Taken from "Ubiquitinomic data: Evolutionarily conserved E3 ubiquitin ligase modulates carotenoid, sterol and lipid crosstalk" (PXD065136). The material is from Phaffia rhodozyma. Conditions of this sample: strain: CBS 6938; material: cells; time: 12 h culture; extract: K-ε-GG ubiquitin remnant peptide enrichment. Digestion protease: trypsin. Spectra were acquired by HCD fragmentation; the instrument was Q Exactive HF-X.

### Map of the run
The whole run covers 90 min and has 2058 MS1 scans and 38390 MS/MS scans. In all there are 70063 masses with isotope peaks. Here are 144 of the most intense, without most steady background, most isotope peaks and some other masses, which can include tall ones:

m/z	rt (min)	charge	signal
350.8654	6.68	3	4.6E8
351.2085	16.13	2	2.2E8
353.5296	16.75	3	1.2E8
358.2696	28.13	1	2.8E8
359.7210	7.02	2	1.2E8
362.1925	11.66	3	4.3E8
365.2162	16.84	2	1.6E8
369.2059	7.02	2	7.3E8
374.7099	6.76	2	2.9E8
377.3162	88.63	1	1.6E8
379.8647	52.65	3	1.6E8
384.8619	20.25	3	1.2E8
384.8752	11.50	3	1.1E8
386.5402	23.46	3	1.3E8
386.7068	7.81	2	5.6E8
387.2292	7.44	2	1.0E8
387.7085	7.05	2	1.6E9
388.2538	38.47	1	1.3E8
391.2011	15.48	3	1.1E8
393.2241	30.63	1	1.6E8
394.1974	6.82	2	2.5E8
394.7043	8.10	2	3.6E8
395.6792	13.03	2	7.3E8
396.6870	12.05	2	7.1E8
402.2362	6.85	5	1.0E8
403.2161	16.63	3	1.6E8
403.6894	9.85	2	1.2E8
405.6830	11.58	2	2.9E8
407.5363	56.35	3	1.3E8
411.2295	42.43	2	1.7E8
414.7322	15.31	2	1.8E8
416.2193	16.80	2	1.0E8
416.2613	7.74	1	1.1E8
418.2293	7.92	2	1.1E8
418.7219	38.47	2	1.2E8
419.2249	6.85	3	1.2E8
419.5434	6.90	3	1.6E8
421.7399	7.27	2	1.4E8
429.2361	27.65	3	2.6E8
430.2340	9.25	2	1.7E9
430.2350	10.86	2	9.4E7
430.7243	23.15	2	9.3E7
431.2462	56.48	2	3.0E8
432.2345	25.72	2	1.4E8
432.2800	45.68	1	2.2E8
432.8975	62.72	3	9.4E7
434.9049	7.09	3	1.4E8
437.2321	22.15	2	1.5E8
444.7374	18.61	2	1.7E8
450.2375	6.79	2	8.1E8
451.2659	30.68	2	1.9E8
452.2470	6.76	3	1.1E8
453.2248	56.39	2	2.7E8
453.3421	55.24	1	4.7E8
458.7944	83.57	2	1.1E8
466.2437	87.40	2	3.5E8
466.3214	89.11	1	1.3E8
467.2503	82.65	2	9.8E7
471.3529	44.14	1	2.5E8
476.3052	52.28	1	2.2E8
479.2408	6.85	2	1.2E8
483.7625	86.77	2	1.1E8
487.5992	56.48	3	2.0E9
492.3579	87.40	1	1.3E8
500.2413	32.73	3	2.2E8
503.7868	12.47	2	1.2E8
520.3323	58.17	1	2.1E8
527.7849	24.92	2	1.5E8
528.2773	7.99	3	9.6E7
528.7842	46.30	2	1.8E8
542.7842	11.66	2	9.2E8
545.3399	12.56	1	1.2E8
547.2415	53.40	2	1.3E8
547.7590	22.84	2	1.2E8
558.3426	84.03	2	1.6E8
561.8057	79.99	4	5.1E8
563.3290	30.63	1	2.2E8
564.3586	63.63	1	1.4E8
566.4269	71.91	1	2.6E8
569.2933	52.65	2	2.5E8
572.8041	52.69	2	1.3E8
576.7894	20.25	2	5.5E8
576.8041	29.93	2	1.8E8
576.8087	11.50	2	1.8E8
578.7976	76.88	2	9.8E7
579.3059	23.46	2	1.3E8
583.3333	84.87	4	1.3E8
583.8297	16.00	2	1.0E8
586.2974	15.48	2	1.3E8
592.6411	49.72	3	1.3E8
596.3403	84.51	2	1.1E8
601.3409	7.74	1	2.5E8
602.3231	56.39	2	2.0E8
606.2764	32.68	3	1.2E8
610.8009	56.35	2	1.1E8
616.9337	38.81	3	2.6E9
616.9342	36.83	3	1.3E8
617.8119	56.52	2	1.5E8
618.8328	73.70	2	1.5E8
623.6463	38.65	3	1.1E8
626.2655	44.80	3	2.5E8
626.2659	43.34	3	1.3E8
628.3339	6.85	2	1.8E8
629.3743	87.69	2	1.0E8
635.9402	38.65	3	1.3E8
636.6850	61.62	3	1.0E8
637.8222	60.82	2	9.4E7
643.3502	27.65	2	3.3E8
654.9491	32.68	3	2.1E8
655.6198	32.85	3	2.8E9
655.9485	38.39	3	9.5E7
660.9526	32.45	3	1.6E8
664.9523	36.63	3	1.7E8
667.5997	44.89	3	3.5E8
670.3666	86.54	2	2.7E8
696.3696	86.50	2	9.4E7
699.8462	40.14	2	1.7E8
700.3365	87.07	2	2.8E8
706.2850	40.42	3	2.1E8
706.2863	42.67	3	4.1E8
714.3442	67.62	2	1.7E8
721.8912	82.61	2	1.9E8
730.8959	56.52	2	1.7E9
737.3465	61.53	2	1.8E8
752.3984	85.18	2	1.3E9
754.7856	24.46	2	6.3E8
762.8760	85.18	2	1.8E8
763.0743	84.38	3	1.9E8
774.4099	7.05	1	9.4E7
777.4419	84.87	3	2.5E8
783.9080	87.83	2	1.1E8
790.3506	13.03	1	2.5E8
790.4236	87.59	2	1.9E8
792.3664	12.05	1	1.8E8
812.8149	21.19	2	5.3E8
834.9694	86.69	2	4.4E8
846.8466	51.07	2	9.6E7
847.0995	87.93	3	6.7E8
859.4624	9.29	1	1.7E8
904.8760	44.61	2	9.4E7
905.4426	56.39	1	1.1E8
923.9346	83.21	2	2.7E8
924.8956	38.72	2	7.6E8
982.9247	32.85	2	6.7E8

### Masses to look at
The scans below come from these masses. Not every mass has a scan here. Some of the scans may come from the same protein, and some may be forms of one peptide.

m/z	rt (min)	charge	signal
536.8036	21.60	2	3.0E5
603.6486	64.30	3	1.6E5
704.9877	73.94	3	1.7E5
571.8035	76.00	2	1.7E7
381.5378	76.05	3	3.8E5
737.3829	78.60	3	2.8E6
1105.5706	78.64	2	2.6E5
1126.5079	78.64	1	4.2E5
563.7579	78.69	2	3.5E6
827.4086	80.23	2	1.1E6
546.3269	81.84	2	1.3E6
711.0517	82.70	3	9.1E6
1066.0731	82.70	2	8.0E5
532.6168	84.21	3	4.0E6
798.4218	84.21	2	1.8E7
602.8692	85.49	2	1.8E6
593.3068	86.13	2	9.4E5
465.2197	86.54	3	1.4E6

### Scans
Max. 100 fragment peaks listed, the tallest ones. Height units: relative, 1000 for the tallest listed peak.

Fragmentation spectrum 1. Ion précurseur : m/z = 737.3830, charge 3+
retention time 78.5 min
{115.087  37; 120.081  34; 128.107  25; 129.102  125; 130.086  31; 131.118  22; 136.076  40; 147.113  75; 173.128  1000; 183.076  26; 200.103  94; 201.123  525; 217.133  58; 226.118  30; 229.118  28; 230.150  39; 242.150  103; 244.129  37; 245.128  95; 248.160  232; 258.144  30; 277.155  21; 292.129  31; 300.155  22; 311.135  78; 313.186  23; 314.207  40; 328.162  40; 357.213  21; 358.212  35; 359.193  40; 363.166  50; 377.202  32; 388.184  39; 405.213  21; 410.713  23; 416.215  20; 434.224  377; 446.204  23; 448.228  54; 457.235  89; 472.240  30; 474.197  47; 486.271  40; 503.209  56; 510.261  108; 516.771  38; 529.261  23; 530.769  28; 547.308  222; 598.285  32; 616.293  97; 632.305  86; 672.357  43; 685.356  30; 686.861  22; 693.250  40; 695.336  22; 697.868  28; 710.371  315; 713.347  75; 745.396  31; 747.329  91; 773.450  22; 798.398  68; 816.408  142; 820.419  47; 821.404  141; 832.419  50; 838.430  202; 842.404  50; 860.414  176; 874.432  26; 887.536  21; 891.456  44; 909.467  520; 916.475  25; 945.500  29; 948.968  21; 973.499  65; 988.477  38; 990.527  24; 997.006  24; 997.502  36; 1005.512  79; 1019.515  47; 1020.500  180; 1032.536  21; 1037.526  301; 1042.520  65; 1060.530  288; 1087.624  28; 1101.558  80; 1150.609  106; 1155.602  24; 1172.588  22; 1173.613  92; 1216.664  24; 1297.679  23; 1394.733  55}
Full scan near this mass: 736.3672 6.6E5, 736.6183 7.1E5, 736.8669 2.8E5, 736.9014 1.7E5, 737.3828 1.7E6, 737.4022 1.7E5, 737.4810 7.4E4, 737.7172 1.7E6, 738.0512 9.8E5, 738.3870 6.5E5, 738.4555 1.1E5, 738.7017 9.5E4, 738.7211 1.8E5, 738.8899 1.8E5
Marked peaks:
y1 +K	147.113
y2 +T	248.160
y3 +E	377.202
y4 +G	434.224
y5 +L	547.308
y6 +Y	710.371
y7 +Q	838.430
y8 +A	909.467
y9 +Q	1037.526
y10 +I	1150.609
y11 +F	1297.679
y12 +P	1394.733
y12^2	697.868
y16^2	891.456
y17^2 +D	948.968
y18^2 +I	1005.512
b2 +TV	201.123
b3 +I	314.207
b6 +DKD	672.357
b8 +GS	816.408
b9^2 +P	457.235
b10 +F	1060.530
b10^2	530.769
b11 +I	1173.613
b13^2 +QA	686.861
b15^2 +QY	832.419
y1-H2O	129.102
y1-NH3	130.086
y2-H2O	230.150
y3-H2O	359.193
y4-H2O	416.215
y7-H2O	820.419
y7-NH3	821.404
y7-H2O^2	410.713
y9-H2O	1019.515
y9-NH3	1020.500
y9-H2O^2	510.261
y18-NH3^2	997.006
b8-H2O	798.398
b9-H2O^2	448.228
b10-H2O	1042.520
b11-H2O	1155.602
a2	173.128
a10	1032.536
internal QA	200.103
internal PF-CO	217.133
internal ID	229.118
internal IQ	242.150
internal DK	244.129
internal PF	245.128
internal YL	277.155
internal QY	292.129
internal LGE	300.155
internal IQA	313.186
internal QAQ	328.162
internal IDK	357.213
internal PFI	358.212
internal AQY	363.166
internal KDGS	388.184
internal QYL	405.213
internal IDKD	472.240
internal PFIQ	486.271
Imm-F	120.081
Imm-Y	136.076
y18-NH3^2 isotope	997.502
Proposed sequence: TVIDKDGSPFIQAQYLGETK [99%]
Protein: non-chaperonin molecular chaperone ATPase (A0A0F7ST05, Phaffia rhodozyma)

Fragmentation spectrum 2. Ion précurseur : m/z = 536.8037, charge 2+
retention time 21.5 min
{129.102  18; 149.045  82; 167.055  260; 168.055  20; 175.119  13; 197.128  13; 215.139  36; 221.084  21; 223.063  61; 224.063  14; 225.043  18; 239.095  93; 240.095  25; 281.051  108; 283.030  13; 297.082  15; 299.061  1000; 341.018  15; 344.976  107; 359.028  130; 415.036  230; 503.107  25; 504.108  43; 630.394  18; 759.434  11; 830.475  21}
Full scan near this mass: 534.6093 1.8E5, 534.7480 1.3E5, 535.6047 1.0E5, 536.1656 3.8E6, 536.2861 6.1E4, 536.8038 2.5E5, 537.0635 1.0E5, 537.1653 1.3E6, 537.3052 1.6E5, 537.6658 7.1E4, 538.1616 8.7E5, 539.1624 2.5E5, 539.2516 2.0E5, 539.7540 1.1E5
Marked peaks:
y5	630.394
y6 +E	759.434
y7 +A	830.475
y1-H2O	129.102
a2	215.139
Proposed sequence: EIAEAK(+114.04)LGK [70%] or EIAEAKLGK(+114.04) [15%]
Same sequence; the site is what is uncertain.
Protein: non-chaperonin molecular chaperone ATPase (A0A0F7ST05, Phaffia rhodozyma)

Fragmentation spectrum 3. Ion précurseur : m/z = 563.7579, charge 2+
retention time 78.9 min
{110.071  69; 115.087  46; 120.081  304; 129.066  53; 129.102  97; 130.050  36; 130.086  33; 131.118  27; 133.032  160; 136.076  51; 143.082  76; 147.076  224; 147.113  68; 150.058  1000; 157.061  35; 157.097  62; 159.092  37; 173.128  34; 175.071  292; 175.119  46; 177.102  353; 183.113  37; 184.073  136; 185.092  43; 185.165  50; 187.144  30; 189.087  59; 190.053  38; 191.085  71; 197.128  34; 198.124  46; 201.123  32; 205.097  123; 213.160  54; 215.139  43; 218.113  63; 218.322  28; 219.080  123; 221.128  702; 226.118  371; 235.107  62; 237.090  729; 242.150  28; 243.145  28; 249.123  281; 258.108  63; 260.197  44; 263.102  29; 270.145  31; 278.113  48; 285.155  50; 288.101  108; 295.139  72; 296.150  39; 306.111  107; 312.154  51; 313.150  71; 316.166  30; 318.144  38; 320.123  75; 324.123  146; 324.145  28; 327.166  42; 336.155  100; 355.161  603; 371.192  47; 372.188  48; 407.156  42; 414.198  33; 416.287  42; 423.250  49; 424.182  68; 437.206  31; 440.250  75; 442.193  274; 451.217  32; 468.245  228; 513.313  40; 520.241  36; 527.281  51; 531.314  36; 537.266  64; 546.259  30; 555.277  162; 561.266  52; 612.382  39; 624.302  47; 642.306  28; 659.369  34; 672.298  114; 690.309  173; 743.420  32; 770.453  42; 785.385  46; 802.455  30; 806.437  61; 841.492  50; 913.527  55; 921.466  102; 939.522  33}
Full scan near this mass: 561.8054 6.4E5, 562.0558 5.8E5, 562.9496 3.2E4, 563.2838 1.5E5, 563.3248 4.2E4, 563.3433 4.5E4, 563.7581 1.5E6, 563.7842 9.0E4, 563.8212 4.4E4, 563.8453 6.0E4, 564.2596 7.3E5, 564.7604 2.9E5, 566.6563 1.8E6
Marked peaks:
y1 +M	150.058
y2 +S	237.090
y3 +S	324.123
y4 +I	437.206
b2 +TF	249.123
b3 +S	336.155
b5 +PQ	561.266
b6 +E	690.309
y2-H2O	219.080
y3-H2O	306.111
b3-H2O	318.144
b6-H2O	672.298
b7-H2O	785.385
a2	221.128
internal SPQ-H2O	295.139
internal SPQ	313.150
internal PQE	355.161
internal QEI	371.192
internal SPQE	442.193
internal PQEI	468.245
internal PQEIS	555.277
internal PQEISS	642.306
Imm-F	120.081
Proposed sequence: TFSPQEISSM [99%]
Protein: non-chaperonin molecular chaperone ATPase (A0A0F7ST05, Phaffia rhodozyma)

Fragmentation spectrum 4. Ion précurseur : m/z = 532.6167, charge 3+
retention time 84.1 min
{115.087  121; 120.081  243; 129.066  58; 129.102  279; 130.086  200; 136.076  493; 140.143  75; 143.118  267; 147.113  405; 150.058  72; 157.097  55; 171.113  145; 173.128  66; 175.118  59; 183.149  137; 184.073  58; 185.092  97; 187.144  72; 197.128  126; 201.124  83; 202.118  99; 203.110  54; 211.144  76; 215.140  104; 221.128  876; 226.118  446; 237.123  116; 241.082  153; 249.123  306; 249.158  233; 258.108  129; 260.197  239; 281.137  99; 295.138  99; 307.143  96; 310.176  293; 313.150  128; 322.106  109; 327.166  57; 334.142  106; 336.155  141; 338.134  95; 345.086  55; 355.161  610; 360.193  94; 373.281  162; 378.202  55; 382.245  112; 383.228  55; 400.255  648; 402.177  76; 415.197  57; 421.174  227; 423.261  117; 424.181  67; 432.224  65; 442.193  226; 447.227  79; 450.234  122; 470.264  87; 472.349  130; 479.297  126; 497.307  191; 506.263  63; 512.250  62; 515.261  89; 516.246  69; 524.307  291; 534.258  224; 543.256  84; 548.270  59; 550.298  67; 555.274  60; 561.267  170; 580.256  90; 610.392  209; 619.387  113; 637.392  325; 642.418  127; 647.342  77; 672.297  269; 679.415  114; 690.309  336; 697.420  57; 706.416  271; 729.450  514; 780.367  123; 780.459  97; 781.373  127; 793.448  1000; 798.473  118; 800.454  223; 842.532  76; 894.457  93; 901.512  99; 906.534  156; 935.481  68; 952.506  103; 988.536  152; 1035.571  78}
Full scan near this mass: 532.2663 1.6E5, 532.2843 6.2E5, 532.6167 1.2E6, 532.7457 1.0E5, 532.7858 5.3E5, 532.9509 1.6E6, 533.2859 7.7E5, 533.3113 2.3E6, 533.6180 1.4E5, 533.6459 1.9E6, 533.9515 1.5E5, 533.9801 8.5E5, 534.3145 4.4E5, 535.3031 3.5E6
Compared with scan 3, this peptide measures about 469.33 Da heavier. Shared peaks include scan 3's b2, b3, b5 and b6. Shifted by that mass: scan 3's y1 to 619.387 (y5 here), y2 to 706.416 (y6 here), y3 to 793.448 (y7 here), y4 to 906.534 (y8 here).
Marked peaks:
y1 +K	147.113
y2 +I	260.197
y3 +L	373.281
y3^2	187.144
y4 +V	472.349
y5 +M(+15.99)	619.387
y6 +S	706.416
y7 +S	793.448
y8 +I	906.534
y9 +E	1035.571
b2 +TF	249.123
b3 +S	336.155
b5 +PQ	561.267
b6 +E	690.309
y1-H2O	129.102
y1-NH3	130.086
y6-CH4SO	642.418
y7-CH4SO	729.450
y8-CH4SO	842.532
b4-H2O	415.197
b5-H2O	543.256
b6-H2O	672.297
a2	221.128
internal SPQ-H2O	295.138
internal SPQ	313.150
internal SSM(+15.99)	322.106
internal SM(+15.99)V	334.142
internal PQE	355.161
internal M(+15.99)VL	360.193
internal SSM(+15.99)V	421.174
internal SPQE	442.193
internal SM(+15.99)VL	447.227
internal PQEIS	555.274
Imm-F	120.081
Proposed sequence: TFSPQEISSM(+15.99)VLIK [99%]
Protein: non-chaperonin molecular chaperone ATPase (A0A0F7ST05, Phaffia rhodozyma)
Likely also present: KGTIPLSTYLTIYK (3+), giving y2 310.176, b4 400.255, y3 423.261, b5 497.307, y4 524.307, b6 610.392, y5 637.392, b7 697.420, b8 798.473, y6 800.454, y8 988.536

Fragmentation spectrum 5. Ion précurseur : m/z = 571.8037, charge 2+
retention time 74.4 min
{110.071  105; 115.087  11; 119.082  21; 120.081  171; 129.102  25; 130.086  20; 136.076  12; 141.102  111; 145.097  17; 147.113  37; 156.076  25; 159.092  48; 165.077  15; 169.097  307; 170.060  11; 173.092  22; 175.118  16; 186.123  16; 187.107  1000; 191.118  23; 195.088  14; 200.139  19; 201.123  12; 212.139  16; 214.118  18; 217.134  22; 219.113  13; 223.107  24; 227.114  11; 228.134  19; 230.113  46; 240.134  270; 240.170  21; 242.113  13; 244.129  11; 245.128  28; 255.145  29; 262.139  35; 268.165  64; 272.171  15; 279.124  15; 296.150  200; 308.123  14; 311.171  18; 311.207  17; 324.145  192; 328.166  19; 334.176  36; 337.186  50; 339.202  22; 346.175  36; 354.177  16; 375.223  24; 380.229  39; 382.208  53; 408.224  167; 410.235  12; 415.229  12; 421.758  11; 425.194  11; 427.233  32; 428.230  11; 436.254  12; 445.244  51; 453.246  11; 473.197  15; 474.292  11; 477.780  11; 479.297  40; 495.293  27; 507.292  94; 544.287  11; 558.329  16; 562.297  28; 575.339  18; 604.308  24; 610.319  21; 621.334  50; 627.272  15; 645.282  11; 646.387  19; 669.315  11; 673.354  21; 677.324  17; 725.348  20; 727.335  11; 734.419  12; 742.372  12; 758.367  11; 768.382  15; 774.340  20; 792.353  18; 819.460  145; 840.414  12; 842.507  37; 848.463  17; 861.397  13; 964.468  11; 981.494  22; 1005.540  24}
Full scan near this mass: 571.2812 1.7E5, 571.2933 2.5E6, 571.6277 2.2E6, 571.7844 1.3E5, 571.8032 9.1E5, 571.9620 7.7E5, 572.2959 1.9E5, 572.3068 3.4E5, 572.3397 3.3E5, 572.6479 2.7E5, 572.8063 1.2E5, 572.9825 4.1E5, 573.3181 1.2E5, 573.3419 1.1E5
Marked peaks:
y1 +K	147.113
y2 +D	262.139
y3 +I	375.223
y4 +V	474.292
y5 +T	575.339
y7 +PF	819.460
y7^2	410.235
y8 +W	1005.540
b2 +HW	324.145
b5 +PFT	669.315
b6 +V	768.382
y1-H2O	129.102
y1-NH3	130.086
y2-H2O	244.129
a2	296.150
internal PFT-H2O	328.166
internal PFT	346.175
internal PFTV	445.244
internal PFTVI	558.329
internal PFTVID	673.354
Imm-H	110.071
Imm-F	120.081
Imm-W	159.092
Proposed sequence: HWPFTVIDK [99%]
Protein: non-chaperonin molecular chaperone ATPase (A0A0F7ST05, Phaffia rhodozyma)

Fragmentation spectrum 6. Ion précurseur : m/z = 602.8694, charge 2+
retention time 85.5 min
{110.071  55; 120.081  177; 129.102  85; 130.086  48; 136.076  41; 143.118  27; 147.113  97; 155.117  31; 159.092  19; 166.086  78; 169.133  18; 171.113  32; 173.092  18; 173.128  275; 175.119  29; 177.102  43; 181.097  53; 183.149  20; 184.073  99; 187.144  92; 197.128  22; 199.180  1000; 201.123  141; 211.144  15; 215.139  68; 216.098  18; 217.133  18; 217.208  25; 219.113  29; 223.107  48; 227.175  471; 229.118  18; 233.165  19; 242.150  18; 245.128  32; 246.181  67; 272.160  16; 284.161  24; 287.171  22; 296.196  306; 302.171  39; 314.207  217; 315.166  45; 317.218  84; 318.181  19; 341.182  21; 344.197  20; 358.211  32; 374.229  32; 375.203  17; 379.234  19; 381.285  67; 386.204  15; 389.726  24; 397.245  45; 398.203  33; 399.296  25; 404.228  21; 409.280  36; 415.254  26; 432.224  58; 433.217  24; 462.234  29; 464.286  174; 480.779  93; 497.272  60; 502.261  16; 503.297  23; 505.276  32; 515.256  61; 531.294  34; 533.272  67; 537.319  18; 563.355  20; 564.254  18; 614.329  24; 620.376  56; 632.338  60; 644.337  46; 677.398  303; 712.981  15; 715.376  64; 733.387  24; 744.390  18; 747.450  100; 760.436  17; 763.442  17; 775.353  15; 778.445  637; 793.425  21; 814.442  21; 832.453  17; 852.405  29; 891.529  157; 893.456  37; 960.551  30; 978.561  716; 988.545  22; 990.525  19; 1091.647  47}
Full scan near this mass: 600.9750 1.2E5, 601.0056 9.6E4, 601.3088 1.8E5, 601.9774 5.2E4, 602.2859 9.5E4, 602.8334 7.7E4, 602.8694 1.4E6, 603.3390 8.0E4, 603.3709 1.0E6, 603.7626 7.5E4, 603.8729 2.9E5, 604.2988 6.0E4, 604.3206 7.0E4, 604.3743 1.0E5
Marked peaks:
y1 +K	147.113
y2 +V	246.181
y3 +A	317.218
y4 +F	464.286
y5 +V	563.355
y6 +G	620.376
y7 +G	677.398
y8 +T	778.445
y8^2	389.726
y9 +I	891.529
y10 +S	978.561
y11 +L	1091.647
b2 +LL	227.175
b3 +S	314.207
y1-H2O	129.102
y1-NH3	130.086
y8-H2O	760.436
y10-H2O	960.551
y10-H2O^2	480.779
y11-H2O^2	537.319
b3-H2O	296.196
b4-H2O	409.280
a2	199.180
internal AV-CO	143.118
internal AV	171.113
internal LS-CO	173.128
internal IT-CO	187.144
internal IT-H2O	197.128
internal LS	201.123
internal IT	215.139
internal TGG	216.098
internal FA	219.113
internal ITG	272.160
internal SIT-H2O	284.161
internal SIT	302.171
internal TGGV	315.166
internal VFA	318.181
internal GVFA	375.203
internal LSIT	415.254
Imm-F	120.081
Proposed sequence: LLSITGGVFAVK [99%]
Protein: non-chaperonin molecular chaperone ATPase (A0A0F7ST05, Phaffia rhodozyma)

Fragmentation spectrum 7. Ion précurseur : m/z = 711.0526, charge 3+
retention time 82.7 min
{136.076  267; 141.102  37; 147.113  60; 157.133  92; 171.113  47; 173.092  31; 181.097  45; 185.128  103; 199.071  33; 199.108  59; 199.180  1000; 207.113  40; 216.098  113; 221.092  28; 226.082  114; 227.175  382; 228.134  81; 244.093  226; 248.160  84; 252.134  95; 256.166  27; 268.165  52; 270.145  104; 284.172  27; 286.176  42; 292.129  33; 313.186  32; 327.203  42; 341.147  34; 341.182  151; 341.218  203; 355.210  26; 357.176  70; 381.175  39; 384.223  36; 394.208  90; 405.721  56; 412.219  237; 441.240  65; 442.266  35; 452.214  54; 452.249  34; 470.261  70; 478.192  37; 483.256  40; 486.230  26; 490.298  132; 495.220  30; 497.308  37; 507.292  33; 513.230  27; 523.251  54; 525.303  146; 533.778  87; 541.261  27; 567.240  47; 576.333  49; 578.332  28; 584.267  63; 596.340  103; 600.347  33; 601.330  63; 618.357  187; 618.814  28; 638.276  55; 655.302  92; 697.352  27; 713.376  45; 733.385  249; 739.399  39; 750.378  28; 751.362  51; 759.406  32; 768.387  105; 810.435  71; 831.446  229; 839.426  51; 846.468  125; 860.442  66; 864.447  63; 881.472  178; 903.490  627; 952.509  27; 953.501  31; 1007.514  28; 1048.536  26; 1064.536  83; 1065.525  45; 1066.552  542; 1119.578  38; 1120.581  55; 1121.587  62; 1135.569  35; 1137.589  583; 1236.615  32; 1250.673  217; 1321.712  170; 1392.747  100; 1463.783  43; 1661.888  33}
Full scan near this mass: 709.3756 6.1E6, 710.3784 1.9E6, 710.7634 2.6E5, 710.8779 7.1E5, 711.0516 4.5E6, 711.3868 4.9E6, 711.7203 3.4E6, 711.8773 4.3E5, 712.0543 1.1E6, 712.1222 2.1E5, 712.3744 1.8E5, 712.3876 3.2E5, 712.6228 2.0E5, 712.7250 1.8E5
Marked peaks:
y1 +K	147.113
y2 +T	248.160
y3 +K(+114.04)	490.298
y4 +Q	618.357
y5 +D	733.385
y6 +L	846.468
y7 +G	903.490
y7^2	452.249
y8 +Y	1066.552
y8^2	533.778
y9 +A	1137.589
y10 +I	1250.673
y11 +A	1321.712
y12 +A	1392.747
y13 +A	1463.783
y15 +PT	1661.888
y15^2	831.446
b2 +II	227.175
b3 +N	341.218
b4 +E	470.261
b7 +PTA	739.399
b8 +A	810.435
b9 +A	881.472
y4-H2O	600.347
y4-NH3	601.330
y8-H2O	1048.536
y9-H2O	1119.578
b9-NH3	864.447
a2	199.180
a4	442.266
internal GL	171.113
internal TA	173.092
internal PT-H2O	181.097
internal PT	199.108
internal NE-CO	216.098
internal YG	221.092
internal NE-H2O	226.082
internal IN	228.134
internal NE	244.093
internal PTA-H2O	252.134
internal AAI	256.166
internal PTA	270.145
internal AYG	292.129
internal AAAI	327.203
internal NEP	341.147
internal PTAA	341.182
internal INE	357.176
internal PTAAA	412.219
internal DQK(+114.04)	486.230
internal PTAAAI	525.303
Imm-Y	136.076
Proposed sequence: IINEPTAAAIAYGLDQK(+114.04)TK [99%]
Protein: non-chaperonin molecular chaperone ATPase (A0A0F7ST05, Phaffia rhodozyma)
Likely also present: ALTAGFFMQVAHK (2+), giving b2 185.128, y2 284.172, b3 286.176, y3 355.210, y6 713.376, y7 860.442, y8 1007.514, y9 1064.536, y10 1135.569, y11 1236.615

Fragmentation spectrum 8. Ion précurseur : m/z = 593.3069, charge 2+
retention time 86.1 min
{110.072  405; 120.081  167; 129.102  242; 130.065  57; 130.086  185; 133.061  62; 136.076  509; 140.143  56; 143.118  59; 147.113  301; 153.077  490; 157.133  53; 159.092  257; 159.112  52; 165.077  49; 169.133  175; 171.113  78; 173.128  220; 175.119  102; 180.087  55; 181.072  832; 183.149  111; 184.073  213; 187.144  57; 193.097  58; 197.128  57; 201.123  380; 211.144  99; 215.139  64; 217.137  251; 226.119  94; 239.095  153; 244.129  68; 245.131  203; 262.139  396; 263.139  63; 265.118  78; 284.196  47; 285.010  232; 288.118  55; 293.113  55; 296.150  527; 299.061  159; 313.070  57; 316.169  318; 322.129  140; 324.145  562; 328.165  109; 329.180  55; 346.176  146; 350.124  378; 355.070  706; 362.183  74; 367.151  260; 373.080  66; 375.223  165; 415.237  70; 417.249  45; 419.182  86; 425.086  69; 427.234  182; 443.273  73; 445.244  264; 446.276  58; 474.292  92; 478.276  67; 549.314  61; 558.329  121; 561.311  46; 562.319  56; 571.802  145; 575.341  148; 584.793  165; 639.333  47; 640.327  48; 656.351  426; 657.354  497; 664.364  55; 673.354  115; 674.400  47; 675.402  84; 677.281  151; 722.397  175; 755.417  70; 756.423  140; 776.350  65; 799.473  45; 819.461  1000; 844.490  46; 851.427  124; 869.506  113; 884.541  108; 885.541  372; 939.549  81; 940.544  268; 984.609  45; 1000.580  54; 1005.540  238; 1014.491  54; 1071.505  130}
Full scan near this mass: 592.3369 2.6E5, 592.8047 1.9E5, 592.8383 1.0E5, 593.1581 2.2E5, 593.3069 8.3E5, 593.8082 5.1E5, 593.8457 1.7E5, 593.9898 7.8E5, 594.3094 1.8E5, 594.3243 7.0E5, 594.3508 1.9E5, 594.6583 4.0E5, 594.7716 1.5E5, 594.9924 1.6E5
Compared with scan 5, this peptide measures about 43.01 Da heavier. The peaks in common include that scan's y1, y2, y3, y4, y5, y7 and y8. Moved by the same mass: that scan's b2 to 367.151.
Marked peaks:
y1 +K	147.113
y2 +D	262.139
y3 +I	375.223
y4 +V	474.292
y5 +T	575.341
y7 +PF	819.461
y8 +W	1005.540
b1 +(+43.01)-H	181.072
b2 +W	367.151
y1-H2O	129.102
y1-NH3	130.086
y2-H2O	244.129
a1	153.077
precursor-NH3^2	584.793
internal PFT-H2O	328.165
internal PFT	346.176
internal PFTV	445.244
internal PFTVI	558.329
internal PFTVID	673.354
Imm-H	110.072
Imm-F	120.081
Imm-W	159.092
Proposed sequence: (+43.01)-HWPFTVIDK [90%]
Protein: non-chaperonin molecular chaperone ATPase (A0A0F7ST05, Phaffia rhodozyma)

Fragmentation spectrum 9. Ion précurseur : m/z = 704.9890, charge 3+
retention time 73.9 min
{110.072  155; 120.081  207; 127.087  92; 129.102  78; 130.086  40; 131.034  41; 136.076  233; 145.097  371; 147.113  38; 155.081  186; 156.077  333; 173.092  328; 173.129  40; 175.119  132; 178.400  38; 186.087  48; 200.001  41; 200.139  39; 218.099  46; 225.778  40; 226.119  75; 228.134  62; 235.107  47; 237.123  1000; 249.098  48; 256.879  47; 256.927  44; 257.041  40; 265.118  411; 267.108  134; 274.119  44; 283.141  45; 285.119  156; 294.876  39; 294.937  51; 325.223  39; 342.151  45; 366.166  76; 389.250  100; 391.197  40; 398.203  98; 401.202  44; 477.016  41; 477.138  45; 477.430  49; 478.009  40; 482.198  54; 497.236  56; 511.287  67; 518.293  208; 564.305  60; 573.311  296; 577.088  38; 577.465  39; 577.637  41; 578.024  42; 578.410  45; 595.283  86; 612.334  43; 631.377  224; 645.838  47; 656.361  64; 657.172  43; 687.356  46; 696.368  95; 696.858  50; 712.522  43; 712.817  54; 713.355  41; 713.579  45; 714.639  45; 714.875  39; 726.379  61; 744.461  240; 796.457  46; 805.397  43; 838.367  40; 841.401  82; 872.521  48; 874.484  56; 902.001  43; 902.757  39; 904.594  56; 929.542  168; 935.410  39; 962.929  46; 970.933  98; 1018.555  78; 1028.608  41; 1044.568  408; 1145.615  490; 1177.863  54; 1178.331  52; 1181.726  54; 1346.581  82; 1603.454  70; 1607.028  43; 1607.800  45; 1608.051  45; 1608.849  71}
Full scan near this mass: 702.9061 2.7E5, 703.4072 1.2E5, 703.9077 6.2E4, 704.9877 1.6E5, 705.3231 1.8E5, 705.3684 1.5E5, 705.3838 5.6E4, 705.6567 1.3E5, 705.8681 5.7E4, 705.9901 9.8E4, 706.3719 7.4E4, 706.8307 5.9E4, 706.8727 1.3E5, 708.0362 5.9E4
Marked peaks:
y1 +H	156.077
y2 +E	285.119
y3 +L	398.203
y4 +L	511.287
y5 +T	612.334
y6 +N	726.379
y7 +D	841.401
y12	1346.581
y17^2	935.410
y18^2 +A	970.933
b2 +AT	173.092
y2-H2O	267.108
b2-H2O	155.081
b3-H2O	226.119
b4-H2O	283.141
a2	145.097
internal LGG	228.134
Imm-H	110.072
Imm-F	120.081
Proposed sequence: ATAGDTHLGGEDFDNTLLEH [99%]
Protein: non-chaperonin molecular chaperone ATPase (A0A0F7ST05, Phaffia rhodozyma)

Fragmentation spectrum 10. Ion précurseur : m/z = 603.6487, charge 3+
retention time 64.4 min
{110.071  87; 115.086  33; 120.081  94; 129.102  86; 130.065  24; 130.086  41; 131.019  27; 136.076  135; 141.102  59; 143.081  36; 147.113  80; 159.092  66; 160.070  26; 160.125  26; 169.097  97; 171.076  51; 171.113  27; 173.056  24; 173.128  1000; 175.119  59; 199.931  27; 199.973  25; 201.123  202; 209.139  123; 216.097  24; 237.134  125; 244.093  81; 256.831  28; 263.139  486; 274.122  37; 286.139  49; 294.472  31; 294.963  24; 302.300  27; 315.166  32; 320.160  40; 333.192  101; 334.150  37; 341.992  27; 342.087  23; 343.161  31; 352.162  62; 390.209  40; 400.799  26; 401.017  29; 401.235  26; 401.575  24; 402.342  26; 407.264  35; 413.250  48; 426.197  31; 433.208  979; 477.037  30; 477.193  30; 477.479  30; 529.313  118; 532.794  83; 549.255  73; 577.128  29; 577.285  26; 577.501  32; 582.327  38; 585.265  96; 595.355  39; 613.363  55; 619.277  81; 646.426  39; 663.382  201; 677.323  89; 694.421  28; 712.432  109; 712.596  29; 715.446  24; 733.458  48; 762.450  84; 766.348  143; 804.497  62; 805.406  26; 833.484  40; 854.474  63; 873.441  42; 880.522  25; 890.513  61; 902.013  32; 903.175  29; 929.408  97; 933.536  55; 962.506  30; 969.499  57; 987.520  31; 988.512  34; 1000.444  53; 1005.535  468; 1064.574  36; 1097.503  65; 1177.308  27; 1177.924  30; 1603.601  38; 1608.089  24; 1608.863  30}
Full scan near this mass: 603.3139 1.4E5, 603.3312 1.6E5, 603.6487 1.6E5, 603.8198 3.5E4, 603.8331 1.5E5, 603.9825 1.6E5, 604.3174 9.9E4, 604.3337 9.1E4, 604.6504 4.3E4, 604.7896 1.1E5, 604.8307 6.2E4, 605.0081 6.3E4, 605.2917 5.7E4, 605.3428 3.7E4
Marked peaks:
y1 +R	175.119
y3 +SQ	390.209
y5 +ND	619.277
y6 +F	766.348
y7 +Y	929.408
y8 +A	1000.444
y9 +P	1097.503
y9^2	549.255
b3 +K(+114.04)AV	413.250
b5 +VT	613.363
b6 +V	712.432
b8 +PA	880.522
b5-H2O	595.355
b6-H2O	694.421
Imm-F	120.081
Imm-Y	136.076
Proposed sequence: K(+114.04)AVVTVPAYFNDSQR [90%]
Protein: non-chaperonin molecular chaperone ATPase (A0A0F7ST05, Phaffia rhodozyma)

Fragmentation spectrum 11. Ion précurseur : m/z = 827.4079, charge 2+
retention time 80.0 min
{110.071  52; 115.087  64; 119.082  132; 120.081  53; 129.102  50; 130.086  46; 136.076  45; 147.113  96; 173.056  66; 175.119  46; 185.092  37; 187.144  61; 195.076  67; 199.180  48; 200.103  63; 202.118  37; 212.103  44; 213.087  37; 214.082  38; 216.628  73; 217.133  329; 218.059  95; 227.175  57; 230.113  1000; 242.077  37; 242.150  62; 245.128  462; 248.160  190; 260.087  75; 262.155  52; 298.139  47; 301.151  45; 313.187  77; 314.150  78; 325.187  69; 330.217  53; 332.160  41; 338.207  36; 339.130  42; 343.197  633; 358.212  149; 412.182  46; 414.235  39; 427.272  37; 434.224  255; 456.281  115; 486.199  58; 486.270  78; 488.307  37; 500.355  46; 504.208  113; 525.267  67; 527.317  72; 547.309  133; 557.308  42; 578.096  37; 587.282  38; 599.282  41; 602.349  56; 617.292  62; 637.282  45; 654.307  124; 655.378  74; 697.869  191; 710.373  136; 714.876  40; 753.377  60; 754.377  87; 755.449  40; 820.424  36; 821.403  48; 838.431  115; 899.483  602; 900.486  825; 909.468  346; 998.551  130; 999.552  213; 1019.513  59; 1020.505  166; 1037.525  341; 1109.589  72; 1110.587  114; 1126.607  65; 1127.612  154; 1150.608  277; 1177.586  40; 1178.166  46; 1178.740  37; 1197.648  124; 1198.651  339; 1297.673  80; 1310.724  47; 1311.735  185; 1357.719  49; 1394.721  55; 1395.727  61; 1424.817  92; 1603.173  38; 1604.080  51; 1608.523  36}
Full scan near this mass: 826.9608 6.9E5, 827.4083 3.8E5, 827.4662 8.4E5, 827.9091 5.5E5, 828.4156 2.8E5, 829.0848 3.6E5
Against scan 1, this peptide measures about 556.33 Da lighter. The peaks in common include that scan's y6, y7, y8, y9, y10, y11, y12 and y12^2. Shifted by that mass: scan 1's b8 to 260.087 (b3 here), b10 to 504.208 (b5 here), b11 to 617.292 (b6 here).
Marked peaks:
y1 +K	147.113
y2 +T	248.160
y4 +GE	434.224
y5 +L	547.309
y6 +Y	710.373
y7 +Q	838.431
y8 +A	909.468
y9 +Q	1037.525
y10 +I	1150.608
y11 +F	1297.673
y12 +P	1394.721
y12^2	697.869
b2 +DG	173.056
b3 +S	260.087
b5 +PF	504.208
b6 +I	617.292
y1-H2O	129.102
y1-NH3	130.086
y7-H2O	820.424
y7-NH3	821.403
y9-H2O	1019.513
y9-NH3	1020.505
b3-H2O	242.077
b4-H2O	339.130
b5-H2O	486.199
b6-H2O	599.282
internal IQA	313.187
internal SPF-H2O	314.150
internal SPF	332.160
internal PFI	358.212
internal PFIQ	486.270
internal PFIQA	557.308
Imm-F	120.081
Imm-Y	136.076
y12 isotope	1395.727
Proposed sequence: DGSPFIQAQYLGETK [99%]
Protein: non-chaperonin molecular chaperone ATPase (A0A0F7ST05, Phaffia rhodozyma)

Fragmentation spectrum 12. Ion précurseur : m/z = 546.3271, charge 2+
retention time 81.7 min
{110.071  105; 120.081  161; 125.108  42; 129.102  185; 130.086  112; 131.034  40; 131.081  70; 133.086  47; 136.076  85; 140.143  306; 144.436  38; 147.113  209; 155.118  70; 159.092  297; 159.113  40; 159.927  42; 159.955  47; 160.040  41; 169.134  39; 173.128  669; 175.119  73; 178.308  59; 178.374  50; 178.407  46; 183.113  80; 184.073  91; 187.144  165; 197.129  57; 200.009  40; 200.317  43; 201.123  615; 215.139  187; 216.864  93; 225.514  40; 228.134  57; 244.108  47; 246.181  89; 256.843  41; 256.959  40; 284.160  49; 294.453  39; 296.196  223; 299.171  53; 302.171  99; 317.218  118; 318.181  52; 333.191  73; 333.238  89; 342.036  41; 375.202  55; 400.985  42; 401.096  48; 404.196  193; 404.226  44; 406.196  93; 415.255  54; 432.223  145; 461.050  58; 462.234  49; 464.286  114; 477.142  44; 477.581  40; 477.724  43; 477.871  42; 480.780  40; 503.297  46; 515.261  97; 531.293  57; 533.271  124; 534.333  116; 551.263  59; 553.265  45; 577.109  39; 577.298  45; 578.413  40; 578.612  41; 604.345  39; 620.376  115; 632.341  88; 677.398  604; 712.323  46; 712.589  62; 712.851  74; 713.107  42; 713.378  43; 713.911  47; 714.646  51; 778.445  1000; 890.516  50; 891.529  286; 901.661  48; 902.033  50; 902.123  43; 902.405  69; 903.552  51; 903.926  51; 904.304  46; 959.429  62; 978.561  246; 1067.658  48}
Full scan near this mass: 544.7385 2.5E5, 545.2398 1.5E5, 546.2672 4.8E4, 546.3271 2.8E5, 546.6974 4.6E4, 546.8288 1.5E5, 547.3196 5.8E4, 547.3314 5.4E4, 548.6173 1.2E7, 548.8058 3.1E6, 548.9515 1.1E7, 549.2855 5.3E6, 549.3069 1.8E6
Relative to scan 6, this peptide measures about 113.08 Da lighter. Recurring here: that scan's y2, y3, y4, y6, y7, y8, y9 and y10. Shifted by that mass: scan 6's b3 to 201.123 (b2 here).
Marked peaks:
y1 +K	147.113
y2 +V	246.181
y3 +A	317.218
y4 +F	464.286
y6 +GV	620.376
y7 +G	677.398
y8 +T	778.445
y9 +I	891.529
y10 +S	978.561
b2 +LS	201.123
b4 +IT	415.255
y1-H2O	129.102
y1-NH3	130.086
y10-H2O^2	480.780
b2-H2O	183.113
b3-H2O	296.196
a2	173.128
internal IT-CO	187.144
internal IT-H2O	197.129
internal IT	215.139
internal SIT-H2O	284.160
internal SIT	302.171
internal VFA	318.181
internal GVFA	375.202
Imm-F	120.081
Proposed sequence: LSITGGVFAVK [99%]
Protein: non-chaperonin molecular chaperone ATPase (A0A0F7ST05, Phaffia rhodozyma)

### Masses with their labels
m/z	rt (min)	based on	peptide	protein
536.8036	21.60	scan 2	EIAEAK(+114.04)LGK (site uncertain)	non-chaperonin molecular chaperone ATPase (A0A0F7ST05)
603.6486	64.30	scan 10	K(+114.04)AVVTVPAYFNDSQR	non-chaperonin molecular chaperone ATPase (A0A0F7ST05)
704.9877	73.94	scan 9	ATAGDTHLGGEDFDNTLLEH	non-chaperonin molecular chaperone ATPase (A0A0F7ST05)
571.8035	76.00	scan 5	HWPFTVIDK	non-chaperonin molecular chaperone ATPase (A0A0F7ST05)
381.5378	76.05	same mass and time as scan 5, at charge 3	HWPFTVIDK	non-chaperonin molecular chaperone ATPase (A0A0F7ST05)
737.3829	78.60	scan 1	TVIDKDGSPFIQAQYLGETK	non-chaperonin molecular chaperone ATPase (A0A0F7ST05)
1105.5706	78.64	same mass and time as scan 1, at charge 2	TVIDKDGSPFIQAQYLGETK	non-chaperonin molecular chaperone ATPase (A0A0F7ST05)
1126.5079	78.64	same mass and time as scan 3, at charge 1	TFSPQEISSM	non-chaperonin molecular chaperone ATPase (A0A0F7ST05)
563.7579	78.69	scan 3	TFSPQEISSM	non-chaperonin molecular chaperone ATPase (A0A0F7ST05)
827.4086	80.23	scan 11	DGSPFIQAQYLGETK	non-chaperonin molecular chaperone ATPase (A0A0F7ST05)
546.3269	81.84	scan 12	LSITGGVFAVK	non-chaperonin molecular chaperone ATPase (A0A0F7ST05)
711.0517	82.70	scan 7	IINEPTAAAIAYGLDQK(+114.04)TK	non-chaperonin molecular chaperone ATPase (A0A0F7ST05)
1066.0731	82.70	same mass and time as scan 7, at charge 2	IINEPTAAAIAYGLDQK(+114.04)TK	non-chaperonin molecular chaperone ATPase (A0A0F7ST05)
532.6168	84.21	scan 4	TFSPQEISSM(+15.99)VLIK	non-chaperonin molecular chaperone ATPase (A0A0F7ST05)
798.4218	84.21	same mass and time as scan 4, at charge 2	TFSPQEISSM(+15.99)VLIK	non-chaperonin molecular chaperone ATPase (A0A0F7ST05)
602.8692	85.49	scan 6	LLSITGGVFAVK	non-chaperonin molecular chaperone ATPase (A0A0F7ST05)
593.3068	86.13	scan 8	(+43.01)-HWPFTVIDK	non-chaperonin molecular chaperone ATPase (A0A0F7ST05)
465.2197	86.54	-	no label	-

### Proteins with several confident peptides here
- Scans 1, 2, 3, 4, 5, 6, 7, 8, 9, 10, 11 and 12: 11 peptides of non-chaperonin molecular chaperone ATPase (A0A0F7ST05, Phaffia rhodozyma). These scans cover residues 93-130, 133-141, 145-159, 176-194 and 213-244 of its 617 residues.